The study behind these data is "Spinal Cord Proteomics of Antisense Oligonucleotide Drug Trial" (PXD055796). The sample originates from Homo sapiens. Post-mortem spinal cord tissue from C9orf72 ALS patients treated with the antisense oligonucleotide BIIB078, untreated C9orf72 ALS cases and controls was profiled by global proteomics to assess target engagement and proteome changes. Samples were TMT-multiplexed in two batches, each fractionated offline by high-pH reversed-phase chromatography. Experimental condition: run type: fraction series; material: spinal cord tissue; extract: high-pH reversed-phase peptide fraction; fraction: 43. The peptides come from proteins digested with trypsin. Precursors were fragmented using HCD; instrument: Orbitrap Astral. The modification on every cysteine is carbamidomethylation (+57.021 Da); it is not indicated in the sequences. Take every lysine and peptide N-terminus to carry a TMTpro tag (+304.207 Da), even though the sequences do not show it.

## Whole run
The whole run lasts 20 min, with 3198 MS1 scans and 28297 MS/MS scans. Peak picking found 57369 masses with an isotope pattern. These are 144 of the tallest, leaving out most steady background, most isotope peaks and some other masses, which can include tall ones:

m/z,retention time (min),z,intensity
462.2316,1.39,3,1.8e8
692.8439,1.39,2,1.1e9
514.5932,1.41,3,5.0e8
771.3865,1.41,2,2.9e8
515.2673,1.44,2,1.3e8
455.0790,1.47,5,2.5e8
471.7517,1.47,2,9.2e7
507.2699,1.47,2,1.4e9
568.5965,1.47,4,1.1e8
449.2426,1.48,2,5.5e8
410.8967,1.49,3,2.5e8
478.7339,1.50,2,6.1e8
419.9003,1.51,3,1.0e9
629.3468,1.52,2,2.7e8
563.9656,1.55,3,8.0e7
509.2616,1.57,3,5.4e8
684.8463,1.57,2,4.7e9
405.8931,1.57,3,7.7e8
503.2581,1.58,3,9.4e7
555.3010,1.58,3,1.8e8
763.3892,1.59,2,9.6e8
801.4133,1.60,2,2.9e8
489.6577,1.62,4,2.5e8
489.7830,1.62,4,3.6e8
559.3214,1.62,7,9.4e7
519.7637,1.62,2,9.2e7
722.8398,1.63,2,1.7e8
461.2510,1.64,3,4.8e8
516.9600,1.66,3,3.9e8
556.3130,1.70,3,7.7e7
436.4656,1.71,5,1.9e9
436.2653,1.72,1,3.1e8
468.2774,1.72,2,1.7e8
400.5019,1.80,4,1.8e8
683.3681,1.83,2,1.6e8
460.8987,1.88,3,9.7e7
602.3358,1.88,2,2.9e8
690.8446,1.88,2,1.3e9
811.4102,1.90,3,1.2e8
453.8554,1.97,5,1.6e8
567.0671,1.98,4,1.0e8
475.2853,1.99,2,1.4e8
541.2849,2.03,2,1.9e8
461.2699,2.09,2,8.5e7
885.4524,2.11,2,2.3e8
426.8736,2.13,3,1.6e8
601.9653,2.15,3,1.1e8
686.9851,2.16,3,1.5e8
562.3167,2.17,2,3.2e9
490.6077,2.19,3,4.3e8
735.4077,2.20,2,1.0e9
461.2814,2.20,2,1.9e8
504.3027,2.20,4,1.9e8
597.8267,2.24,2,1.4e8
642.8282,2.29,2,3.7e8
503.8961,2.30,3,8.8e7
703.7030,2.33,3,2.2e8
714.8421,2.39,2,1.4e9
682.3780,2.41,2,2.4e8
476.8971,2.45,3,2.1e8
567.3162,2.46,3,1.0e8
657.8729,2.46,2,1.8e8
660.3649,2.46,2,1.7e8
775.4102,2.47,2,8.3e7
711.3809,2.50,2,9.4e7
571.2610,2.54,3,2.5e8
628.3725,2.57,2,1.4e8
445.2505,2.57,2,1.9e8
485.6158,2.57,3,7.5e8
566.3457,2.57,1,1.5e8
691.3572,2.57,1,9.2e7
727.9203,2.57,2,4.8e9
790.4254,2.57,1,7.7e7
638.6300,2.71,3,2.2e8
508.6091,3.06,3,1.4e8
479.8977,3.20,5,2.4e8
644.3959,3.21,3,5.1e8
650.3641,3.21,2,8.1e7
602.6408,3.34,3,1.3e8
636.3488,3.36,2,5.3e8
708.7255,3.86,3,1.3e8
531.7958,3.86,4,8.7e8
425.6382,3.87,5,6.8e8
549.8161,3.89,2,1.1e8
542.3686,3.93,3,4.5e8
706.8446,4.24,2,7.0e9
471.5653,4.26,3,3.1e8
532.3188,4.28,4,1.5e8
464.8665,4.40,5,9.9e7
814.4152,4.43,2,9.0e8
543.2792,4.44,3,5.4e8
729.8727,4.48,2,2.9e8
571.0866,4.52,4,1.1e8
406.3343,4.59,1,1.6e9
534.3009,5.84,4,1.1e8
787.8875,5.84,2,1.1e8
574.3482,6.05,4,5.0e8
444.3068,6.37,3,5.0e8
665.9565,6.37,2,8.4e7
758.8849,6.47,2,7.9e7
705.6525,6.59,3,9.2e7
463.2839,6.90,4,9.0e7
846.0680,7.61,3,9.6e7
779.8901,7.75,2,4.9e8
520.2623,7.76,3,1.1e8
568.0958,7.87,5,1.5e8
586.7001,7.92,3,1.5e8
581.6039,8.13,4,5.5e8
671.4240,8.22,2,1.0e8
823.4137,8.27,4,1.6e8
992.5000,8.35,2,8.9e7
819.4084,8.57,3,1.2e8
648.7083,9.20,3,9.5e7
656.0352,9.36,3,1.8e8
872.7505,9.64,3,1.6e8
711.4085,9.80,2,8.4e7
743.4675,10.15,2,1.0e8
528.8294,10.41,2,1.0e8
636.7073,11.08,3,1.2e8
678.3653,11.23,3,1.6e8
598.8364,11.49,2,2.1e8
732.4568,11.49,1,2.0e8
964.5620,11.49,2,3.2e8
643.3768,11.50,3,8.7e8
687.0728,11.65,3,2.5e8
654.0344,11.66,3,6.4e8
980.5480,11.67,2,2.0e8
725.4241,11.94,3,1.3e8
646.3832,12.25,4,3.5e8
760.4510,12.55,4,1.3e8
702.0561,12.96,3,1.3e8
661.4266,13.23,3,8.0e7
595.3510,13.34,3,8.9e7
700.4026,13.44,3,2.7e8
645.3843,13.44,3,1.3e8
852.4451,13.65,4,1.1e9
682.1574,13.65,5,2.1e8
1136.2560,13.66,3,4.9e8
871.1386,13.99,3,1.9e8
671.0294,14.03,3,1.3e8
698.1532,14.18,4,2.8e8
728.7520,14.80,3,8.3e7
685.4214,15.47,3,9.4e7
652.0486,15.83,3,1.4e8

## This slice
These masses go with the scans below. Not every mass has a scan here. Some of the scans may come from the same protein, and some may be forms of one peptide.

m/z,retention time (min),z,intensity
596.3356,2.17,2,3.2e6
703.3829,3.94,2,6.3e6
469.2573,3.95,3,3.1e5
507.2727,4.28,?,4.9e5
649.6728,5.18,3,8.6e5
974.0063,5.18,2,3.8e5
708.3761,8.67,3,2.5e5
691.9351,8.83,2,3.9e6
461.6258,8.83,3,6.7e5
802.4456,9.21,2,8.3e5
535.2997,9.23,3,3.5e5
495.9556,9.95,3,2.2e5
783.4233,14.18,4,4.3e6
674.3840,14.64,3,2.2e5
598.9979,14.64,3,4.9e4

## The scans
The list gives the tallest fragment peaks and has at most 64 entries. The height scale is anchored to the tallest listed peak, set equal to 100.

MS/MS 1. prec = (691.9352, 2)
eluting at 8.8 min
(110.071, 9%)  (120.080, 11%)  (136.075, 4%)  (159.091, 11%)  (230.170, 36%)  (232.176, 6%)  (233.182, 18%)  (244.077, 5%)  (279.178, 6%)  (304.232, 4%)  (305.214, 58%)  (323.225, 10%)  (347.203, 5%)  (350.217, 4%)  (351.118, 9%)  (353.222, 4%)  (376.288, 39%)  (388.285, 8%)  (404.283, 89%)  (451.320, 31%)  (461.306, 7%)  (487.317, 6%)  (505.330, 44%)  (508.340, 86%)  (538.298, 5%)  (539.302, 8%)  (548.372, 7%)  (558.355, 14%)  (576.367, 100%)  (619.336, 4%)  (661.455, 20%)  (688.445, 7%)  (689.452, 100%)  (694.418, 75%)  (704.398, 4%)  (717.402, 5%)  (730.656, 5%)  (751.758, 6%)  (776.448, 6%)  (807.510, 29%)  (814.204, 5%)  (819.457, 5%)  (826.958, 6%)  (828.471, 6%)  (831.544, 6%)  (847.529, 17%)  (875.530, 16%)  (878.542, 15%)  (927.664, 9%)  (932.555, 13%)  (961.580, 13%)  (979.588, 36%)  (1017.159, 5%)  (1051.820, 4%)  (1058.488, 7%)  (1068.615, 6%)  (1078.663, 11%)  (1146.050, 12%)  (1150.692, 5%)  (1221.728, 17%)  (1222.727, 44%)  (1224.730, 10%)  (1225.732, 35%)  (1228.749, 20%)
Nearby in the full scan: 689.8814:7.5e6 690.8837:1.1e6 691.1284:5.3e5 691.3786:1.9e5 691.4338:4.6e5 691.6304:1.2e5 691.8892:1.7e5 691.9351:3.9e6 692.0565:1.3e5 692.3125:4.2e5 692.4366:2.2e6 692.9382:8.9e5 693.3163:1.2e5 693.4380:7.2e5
Fragment annotation:
451.320: y1
508.340: y2
694.418: y3
807.510: y4
878.542: y5
979.588: y6
404.283: b1
505.330: b2
576.367: b3
689.452: b4
875.530: b5
932.555: b6
961.580: y6-H2O
487.317: b2-H2O
558.355: b3-H2O
376.288: a1
548.372: a3
661.455: a4
159.091: W immonium
305.214: tag ion
Match: VTALWGK [99%]

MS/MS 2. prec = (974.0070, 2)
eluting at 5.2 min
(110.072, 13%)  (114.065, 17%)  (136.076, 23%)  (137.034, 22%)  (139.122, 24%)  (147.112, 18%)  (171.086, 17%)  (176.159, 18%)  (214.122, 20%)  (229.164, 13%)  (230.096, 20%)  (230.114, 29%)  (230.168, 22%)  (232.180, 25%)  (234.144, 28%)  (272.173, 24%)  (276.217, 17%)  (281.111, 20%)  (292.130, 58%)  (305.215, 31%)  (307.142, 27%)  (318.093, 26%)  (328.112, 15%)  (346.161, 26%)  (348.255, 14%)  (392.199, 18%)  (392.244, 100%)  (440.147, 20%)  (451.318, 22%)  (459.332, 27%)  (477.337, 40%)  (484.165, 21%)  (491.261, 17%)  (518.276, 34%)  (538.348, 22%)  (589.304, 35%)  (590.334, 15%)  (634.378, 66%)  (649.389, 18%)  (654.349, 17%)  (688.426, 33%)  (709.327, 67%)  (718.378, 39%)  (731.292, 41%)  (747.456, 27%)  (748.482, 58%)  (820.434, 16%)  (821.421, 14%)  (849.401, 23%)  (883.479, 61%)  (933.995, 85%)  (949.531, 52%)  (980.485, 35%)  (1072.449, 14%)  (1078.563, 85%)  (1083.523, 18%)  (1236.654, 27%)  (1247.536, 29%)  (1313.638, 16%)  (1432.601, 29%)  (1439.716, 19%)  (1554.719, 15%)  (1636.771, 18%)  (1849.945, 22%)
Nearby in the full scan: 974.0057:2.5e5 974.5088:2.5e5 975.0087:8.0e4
Fragment annotation:
451.318: y1
538.348: y2
883.479: y5
1313.638: y9
392.244: b1
634.378: b3
747.456: b4
949.531: b6
649.389: y3-H2O
980.485: y6-H2O
477.337: a2
318.093: internal SDD
305.215: tag ion
Match: SLELSDDDTESK [99%]

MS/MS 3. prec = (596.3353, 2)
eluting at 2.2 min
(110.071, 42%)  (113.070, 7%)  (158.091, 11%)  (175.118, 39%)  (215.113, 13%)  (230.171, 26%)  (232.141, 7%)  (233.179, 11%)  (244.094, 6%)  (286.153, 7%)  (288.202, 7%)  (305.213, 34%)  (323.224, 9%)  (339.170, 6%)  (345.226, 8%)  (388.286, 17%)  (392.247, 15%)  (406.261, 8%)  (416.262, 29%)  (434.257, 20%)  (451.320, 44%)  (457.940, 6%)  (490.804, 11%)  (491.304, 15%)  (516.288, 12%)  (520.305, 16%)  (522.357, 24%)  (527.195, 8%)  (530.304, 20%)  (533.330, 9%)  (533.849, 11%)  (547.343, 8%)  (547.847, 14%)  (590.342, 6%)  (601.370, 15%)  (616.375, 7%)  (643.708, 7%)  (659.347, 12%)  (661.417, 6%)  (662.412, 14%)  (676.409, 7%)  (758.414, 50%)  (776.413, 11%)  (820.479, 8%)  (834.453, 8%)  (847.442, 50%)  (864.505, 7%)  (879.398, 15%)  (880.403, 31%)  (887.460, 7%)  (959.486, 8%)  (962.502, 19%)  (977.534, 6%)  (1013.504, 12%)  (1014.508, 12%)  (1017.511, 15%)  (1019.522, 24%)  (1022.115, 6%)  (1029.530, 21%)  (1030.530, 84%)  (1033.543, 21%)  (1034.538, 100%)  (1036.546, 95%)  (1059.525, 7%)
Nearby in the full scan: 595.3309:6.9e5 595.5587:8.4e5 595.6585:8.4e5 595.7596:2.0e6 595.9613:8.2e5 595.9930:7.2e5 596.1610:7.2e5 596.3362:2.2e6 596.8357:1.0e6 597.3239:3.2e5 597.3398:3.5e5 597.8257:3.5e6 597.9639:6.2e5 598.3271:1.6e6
Fragment annotation:
175.118: y1
232.141: y2
345.226: y3
416.262: y4
659.347: y7
758.414: y8
434.257: b1
533.330: b2
590.342: b3
776.413: b5
847.442: b6
158.091: y1-NH3
215.113: y2-NH3
406.261: a1
244.094: internal GGE
305.213: tag ion
Match: EVGGEALGR [99%]

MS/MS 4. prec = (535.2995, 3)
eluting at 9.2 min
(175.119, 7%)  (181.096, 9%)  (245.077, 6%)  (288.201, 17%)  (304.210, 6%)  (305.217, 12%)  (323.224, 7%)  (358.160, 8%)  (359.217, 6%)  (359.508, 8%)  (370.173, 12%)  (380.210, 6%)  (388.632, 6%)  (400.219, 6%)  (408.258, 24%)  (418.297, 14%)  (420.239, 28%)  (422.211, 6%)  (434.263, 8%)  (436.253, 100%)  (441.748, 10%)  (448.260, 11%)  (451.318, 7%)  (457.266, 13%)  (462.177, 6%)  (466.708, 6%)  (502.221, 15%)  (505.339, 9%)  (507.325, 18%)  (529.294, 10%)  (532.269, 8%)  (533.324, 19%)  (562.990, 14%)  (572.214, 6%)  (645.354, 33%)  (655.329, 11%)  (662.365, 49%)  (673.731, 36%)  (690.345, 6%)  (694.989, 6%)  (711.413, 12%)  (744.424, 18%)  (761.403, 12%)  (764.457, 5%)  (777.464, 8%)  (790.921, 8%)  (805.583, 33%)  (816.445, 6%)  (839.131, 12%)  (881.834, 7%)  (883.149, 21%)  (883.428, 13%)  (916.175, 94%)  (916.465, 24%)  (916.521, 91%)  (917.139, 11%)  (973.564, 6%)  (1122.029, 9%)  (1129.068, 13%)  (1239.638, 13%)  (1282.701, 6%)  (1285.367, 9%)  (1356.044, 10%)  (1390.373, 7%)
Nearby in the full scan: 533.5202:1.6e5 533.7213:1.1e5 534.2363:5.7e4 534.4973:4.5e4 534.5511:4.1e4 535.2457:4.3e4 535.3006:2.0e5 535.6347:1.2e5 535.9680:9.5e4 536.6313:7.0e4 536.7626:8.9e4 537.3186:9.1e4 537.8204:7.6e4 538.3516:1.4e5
Fragment annotation:
175.119: y1
288.201: y2
532.269: y4
645.354: y5
744.424: y6
420.239: b1
533.324: b2
662.365: b3
400.219: y3-NH3
529.294: prec-H2O^3
Match: DLEPTVIDEIR [99%]

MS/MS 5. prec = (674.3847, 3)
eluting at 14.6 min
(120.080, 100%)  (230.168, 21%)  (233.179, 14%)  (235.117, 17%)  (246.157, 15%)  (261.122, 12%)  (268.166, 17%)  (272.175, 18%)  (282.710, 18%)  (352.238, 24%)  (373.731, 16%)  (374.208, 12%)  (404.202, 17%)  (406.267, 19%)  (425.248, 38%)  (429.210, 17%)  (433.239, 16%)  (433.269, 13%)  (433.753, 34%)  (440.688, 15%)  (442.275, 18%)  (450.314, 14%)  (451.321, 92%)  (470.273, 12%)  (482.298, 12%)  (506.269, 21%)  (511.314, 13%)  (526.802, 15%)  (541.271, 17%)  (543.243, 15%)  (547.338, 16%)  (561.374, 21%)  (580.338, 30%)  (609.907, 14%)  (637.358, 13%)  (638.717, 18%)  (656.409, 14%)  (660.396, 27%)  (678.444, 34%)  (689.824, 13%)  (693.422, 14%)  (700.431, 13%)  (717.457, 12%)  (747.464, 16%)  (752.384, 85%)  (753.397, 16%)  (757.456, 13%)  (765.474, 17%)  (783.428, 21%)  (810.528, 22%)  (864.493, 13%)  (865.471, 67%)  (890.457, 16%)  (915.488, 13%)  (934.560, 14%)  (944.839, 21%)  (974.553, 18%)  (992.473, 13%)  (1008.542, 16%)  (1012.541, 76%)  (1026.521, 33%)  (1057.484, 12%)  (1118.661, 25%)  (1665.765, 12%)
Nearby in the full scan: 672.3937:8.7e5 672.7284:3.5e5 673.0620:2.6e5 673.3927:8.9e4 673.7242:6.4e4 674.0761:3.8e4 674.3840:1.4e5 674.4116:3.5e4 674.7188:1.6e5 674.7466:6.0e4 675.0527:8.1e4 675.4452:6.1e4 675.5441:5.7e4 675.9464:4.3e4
Fragment annotation:
451.321: y1
282.710: y2^2
678.444: y4
765.474: y5
752.384: b4
865.471: b5
1012.541: b6
747.464: y5-H2O
120.080: F immonium
Match: GFENLFMLSGGLK [99%]

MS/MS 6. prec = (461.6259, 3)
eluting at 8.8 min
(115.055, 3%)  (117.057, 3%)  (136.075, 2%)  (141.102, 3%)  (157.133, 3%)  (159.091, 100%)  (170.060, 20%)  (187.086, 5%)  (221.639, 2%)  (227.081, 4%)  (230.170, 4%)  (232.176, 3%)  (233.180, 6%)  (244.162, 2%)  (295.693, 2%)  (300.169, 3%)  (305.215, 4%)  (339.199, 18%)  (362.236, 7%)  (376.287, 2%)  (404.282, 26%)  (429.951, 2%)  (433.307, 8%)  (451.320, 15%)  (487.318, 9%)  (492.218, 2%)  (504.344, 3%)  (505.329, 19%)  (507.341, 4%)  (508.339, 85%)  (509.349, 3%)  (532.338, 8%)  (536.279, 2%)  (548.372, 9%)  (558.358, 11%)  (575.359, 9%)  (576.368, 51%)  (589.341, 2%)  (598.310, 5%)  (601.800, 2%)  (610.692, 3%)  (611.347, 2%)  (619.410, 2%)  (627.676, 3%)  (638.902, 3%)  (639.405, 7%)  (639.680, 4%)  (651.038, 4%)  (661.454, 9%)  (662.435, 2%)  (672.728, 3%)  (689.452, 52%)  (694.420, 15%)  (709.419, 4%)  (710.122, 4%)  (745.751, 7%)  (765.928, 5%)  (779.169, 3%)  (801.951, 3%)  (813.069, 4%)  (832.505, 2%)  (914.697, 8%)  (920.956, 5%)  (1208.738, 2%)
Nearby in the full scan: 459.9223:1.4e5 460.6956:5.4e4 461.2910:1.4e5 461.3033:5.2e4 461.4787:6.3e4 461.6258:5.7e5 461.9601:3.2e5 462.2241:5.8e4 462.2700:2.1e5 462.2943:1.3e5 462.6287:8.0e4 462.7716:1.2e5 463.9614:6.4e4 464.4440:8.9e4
Same neutral mass as scan 1, at another charge and at about the same time. Recurring here: that scan's b1, b2, b3, b4, y1, y2 and y3.
Fragment annotation:
451.320: y1
508.339: y2
694.420: y3
404.282: b1
505.329: b2
576.368: b3
689.452: b4
433.307: y1-H2O
339.199: y3-NH3^2
487.318: b2-H2O
558.358: b3-H2O
376.287: a1
548.372: a3
661.454: a4
300.169: internal LW
159.091: W immonium
305.215: tag ion
Match: VTALWGK [99%]

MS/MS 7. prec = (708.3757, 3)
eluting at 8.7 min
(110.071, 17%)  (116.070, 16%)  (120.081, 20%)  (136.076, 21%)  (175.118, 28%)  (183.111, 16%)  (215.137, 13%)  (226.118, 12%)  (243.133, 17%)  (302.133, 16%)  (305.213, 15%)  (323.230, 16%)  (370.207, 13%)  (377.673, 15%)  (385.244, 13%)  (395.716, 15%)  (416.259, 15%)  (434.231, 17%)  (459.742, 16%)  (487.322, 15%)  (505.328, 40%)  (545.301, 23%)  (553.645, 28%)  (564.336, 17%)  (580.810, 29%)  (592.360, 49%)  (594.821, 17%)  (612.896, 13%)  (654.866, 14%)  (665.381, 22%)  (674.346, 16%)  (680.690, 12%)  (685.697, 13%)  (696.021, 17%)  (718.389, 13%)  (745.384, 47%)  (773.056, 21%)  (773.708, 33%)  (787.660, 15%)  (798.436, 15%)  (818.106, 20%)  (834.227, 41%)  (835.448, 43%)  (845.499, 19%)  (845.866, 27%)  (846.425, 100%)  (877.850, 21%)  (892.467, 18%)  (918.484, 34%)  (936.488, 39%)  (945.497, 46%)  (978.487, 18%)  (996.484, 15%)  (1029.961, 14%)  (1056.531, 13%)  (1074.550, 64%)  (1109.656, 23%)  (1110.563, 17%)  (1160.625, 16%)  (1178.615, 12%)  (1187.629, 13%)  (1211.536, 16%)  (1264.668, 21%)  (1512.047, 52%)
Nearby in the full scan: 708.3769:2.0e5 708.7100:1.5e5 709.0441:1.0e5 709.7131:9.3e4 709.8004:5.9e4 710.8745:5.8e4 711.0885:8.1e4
Fragment annotation:
175.118: y1
416.259: y3
545.301: y4
674.346: y5
745.384: y6
846.425: y7
945.497: y8
1074.550: y9
1187.629: y10
505.328: b2
592.360: b3
835.448: b5
936.488: b6
1178.615: b8
1056.531: y9-H2O
487.322: b2-H2O
918.484: b6-H2O
1160.625: b8-H2O
215.137: internal TL
243.133: internal LE
302.133: internal TAE
305.213: tag ion
Match: SLSDQTLEVTAEEIQR [99%]

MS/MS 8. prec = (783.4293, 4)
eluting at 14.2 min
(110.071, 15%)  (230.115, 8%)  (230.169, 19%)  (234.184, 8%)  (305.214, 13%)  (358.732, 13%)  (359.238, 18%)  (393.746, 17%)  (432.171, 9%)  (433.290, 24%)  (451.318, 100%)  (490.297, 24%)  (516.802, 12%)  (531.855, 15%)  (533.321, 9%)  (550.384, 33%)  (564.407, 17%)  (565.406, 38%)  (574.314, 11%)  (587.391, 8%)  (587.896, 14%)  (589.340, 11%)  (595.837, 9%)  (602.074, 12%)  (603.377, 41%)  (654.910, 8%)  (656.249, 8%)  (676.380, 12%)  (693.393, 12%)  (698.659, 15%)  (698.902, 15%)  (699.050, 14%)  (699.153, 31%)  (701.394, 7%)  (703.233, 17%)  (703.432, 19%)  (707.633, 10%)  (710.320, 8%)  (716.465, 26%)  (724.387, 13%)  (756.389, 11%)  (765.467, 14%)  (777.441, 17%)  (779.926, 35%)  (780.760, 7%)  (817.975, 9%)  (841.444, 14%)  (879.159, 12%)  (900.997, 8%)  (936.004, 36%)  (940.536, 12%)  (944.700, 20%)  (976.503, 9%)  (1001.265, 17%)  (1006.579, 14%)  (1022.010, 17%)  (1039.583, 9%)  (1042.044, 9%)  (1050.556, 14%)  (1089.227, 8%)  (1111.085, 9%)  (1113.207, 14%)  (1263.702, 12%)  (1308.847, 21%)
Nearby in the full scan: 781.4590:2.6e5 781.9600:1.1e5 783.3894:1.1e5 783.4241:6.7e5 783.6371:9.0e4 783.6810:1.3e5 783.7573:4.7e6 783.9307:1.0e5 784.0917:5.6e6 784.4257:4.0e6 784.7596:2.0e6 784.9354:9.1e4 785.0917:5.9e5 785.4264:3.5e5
Fragment annotation:
451.318: y1
550.384: y2
1263.702: y8
936.004: y14^2
490.297: b2
603.377: b3
716.465: b4
1050.556: b18^2
756.389: y10-NH3^2
1042.044: b18-NH3^2
230.115: internal SAA
110.071: H immonium
305.214: tag ion
Match: GQILSSAADIAATVQHTMACHLVK [90%]

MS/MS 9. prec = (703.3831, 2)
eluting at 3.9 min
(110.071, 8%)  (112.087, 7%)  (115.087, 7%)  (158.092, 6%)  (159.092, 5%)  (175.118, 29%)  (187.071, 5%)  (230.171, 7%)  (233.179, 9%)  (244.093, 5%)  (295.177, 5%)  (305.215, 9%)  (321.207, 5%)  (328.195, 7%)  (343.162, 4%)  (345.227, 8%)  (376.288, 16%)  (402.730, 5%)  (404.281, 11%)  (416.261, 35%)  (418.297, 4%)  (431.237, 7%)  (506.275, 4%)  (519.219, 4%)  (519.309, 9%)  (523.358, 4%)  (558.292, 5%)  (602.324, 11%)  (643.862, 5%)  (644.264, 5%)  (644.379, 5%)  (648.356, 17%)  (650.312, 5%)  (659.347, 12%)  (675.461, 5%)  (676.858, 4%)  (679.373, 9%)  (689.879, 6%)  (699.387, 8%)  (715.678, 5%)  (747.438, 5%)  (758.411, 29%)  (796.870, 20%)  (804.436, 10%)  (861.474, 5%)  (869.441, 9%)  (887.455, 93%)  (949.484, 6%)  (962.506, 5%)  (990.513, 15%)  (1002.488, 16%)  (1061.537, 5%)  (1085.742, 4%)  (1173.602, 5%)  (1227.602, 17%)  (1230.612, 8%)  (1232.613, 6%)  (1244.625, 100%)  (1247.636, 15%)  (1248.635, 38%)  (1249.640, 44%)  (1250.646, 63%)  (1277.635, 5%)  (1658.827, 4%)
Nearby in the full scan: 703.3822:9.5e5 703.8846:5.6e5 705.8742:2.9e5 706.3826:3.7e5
Against scan 3, this peptide measures about 214.10 Da heavier. The peaks in common include that scan's y1, y3, y4, y7 and y8. Shifted by that mass: that scan's b1 to 648.356 (b3 here), b3 to 804.436 (b5 here), b5 to 990.513 (b7 here), b6 to 1061.537 (b8 here).
Fragment annotation:
175.118: y1
345.227: y3
416.261: y4
602.324: y6
659.347: y7
758.411: y8
887.455: y9
1002.488: y10
404.281: b1
519.309: b2
648.356: b3
804.436: b5
861.474: b6
990.513: b7
1061.537: b8
158.092: y1-NH3
328.195: y3-NH3
869.441: y9-H2O
376.288: a1
962.506: a7
244.093: internal GGE
343.162: internal EVGG
112.087: R-NH3 immonium
305.215: tag ion
Match: VDEVGGEALGR [99%]

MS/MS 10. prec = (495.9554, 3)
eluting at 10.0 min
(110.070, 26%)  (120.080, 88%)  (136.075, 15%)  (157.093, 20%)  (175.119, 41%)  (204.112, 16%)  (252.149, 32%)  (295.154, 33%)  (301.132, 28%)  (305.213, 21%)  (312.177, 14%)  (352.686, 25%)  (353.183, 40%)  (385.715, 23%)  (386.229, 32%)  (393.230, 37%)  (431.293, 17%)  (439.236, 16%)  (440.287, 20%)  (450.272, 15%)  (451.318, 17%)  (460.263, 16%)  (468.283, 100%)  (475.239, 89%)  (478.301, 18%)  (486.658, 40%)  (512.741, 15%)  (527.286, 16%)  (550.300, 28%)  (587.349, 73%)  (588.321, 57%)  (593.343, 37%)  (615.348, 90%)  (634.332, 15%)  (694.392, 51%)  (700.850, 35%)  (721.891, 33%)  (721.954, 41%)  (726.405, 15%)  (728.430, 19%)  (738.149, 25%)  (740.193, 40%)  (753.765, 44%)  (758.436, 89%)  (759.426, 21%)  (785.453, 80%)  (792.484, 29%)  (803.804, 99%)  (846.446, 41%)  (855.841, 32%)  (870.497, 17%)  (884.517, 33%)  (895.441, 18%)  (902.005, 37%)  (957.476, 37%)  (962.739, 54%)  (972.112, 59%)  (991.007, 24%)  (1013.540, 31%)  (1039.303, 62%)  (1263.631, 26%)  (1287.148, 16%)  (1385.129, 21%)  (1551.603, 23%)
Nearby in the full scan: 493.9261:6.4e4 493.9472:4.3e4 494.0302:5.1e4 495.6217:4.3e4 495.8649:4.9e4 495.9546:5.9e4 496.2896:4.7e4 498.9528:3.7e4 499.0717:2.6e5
Fragment annotation:
175.119: y1
312.177: y2
475.239: y3
588.321: y4
758.436: y6
468.283: b1
615.348: b2
728.430: b3
785.453: b4
295.154: y2-NH3
440.287: a1
587.349: a2
110.070: H immonium
120.080: F immonium
136.075: Y immonium
305.213: tag ion
Match: YFIGLIYHR [99%]

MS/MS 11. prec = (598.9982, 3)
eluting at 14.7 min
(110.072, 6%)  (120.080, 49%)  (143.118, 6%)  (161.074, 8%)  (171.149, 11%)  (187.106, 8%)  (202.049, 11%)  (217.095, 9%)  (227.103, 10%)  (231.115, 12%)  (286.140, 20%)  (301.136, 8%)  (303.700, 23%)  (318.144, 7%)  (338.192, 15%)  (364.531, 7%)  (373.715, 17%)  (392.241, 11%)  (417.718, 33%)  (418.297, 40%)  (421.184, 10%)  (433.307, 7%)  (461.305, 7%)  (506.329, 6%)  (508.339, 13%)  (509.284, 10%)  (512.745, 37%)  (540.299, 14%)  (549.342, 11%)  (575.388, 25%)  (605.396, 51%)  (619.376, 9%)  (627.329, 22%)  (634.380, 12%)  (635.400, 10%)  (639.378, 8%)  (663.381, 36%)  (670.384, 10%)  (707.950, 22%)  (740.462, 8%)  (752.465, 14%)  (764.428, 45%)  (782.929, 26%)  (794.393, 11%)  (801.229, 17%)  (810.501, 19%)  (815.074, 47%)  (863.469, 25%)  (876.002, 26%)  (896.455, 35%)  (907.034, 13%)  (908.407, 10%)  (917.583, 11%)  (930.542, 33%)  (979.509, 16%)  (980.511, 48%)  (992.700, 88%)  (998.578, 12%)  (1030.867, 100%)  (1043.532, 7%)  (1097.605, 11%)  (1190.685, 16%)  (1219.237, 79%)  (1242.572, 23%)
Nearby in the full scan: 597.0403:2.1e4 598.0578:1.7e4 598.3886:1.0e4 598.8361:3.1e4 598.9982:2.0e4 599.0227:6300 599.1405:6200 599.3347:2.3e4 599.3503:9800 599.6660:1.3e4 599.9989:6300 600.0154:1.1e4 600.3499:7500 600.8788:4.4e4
Fragment annotation:
508.339: y2
639.378: y3
752.465: y4
392.241: b1
634.380: b3
896.455: b5
1043.532: b6
433.307: y1-H2O
120.080: F immonium
Match: SEIMMFIMGK [90%]

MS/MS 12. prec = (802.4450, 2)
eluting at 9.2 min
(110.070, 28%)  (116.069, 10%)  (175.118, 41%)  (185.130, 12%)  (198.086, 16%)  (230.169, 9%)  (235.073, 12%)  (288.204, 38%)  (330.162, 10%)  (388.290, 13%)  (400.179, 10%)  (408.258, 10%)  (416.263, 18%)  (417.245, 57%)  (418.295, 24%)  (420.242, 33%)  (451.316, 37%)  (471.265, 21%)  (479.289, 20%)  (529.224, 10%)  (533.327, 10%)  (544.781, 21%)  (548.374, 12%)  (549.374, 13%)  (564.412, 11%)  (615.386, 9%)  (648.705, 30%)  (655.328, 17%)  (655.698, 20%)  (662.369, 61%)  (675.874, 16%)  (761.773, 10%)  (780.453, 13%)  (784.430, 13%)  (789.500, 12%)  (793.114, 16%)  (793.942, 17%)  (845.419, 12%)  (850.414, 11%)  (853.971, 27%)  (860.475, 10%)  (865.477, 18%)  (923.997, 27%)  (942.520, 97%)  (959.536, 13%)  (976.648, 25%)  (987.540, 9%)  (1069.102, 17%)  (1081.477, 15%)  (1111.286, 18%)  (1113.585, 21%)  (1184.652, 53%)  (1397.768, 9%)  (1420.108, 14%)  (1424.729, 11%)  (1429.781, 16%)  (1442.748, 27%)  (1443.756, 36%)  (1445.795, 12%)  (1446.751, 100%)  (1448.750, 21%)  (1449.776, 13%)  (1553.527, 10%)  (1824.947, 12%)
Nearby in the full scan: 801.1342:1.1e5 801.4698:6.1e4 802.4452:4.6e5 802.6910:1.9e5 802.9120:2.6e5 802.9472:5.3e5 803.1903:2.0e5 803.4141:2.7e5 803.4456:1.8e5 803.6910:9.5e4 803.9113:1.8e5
Same neutral mass as scan 4, in a different charge state and at about the same time. Recurring here: that scan's b1, b2, b3, y1 and y2.
Fragment annotation:
175.118: y1
288.204: y2
417.245: y3
942.520: y8
1184.652: y10
420.242: b1
533.327: b2
662.369: b3
860.475: b5
959.536: b6
1429.781: b10
793.942: prec-NH3^2
655.328: internal PTVIDE
Match: DLEPTVIDEIR [99%]

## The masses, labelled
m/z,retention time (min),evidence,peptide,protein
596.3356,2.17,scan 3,EVGGEALGR,HBB (or a close relative)
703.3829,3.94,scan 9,VDEVGGEALGR,HBB (or a close relative)
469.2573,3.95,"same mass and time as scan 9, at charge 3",VDEVGGEALGR,HBB (or a close relative)
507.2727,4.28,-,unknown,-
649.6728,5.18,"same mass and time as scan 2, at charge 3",SLELSDDDTESK,MYH10
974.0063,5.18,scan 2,SLELSDDDTESK,MYH10
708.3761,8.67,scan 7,SLSDQTLEVTAEEIQR,CEP41
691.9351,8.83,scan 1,VTALWGK,HBB (or a close relative)
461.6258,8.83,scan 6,VTALWGK,HBB (or a close relative)
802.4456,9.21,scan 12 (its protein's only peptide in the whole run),DLEPTVIDEIR,TUBA4A (rests on one peptide)
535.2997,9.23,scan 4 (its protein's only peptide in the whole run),DLEPTVIDEIR,TUBA4A (rests on one peptide)
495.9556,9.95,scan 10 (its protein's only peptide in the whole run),YFIGLIYHR,CLEC5A (rests on one peptide)
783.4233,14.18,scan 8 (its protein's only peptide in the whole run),GQILSSAADIAATVQHTMACHLVK,OSGEPL1 (rests on one peptide)
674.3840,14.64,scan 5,GFENLFMLSGGLK,CEP41
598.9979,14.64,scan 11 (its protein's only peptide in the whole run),SEIMMFIMGK,EFR3A (rests on one peptide)

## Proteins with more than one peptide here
- Scans 1, 3, 6 and 9: 3 peptides of Hemoglobin subunit beta (HBB, P68871). These scans cover residues 12-18 and 21-31 of its 147 residues.
- Scans 5 and 7: 2 peptides of Centrosomal protein of 41 kDa (CEP41, Q9BYV8). These scans cover residues 75-90 and 243-255 of its 373 residues.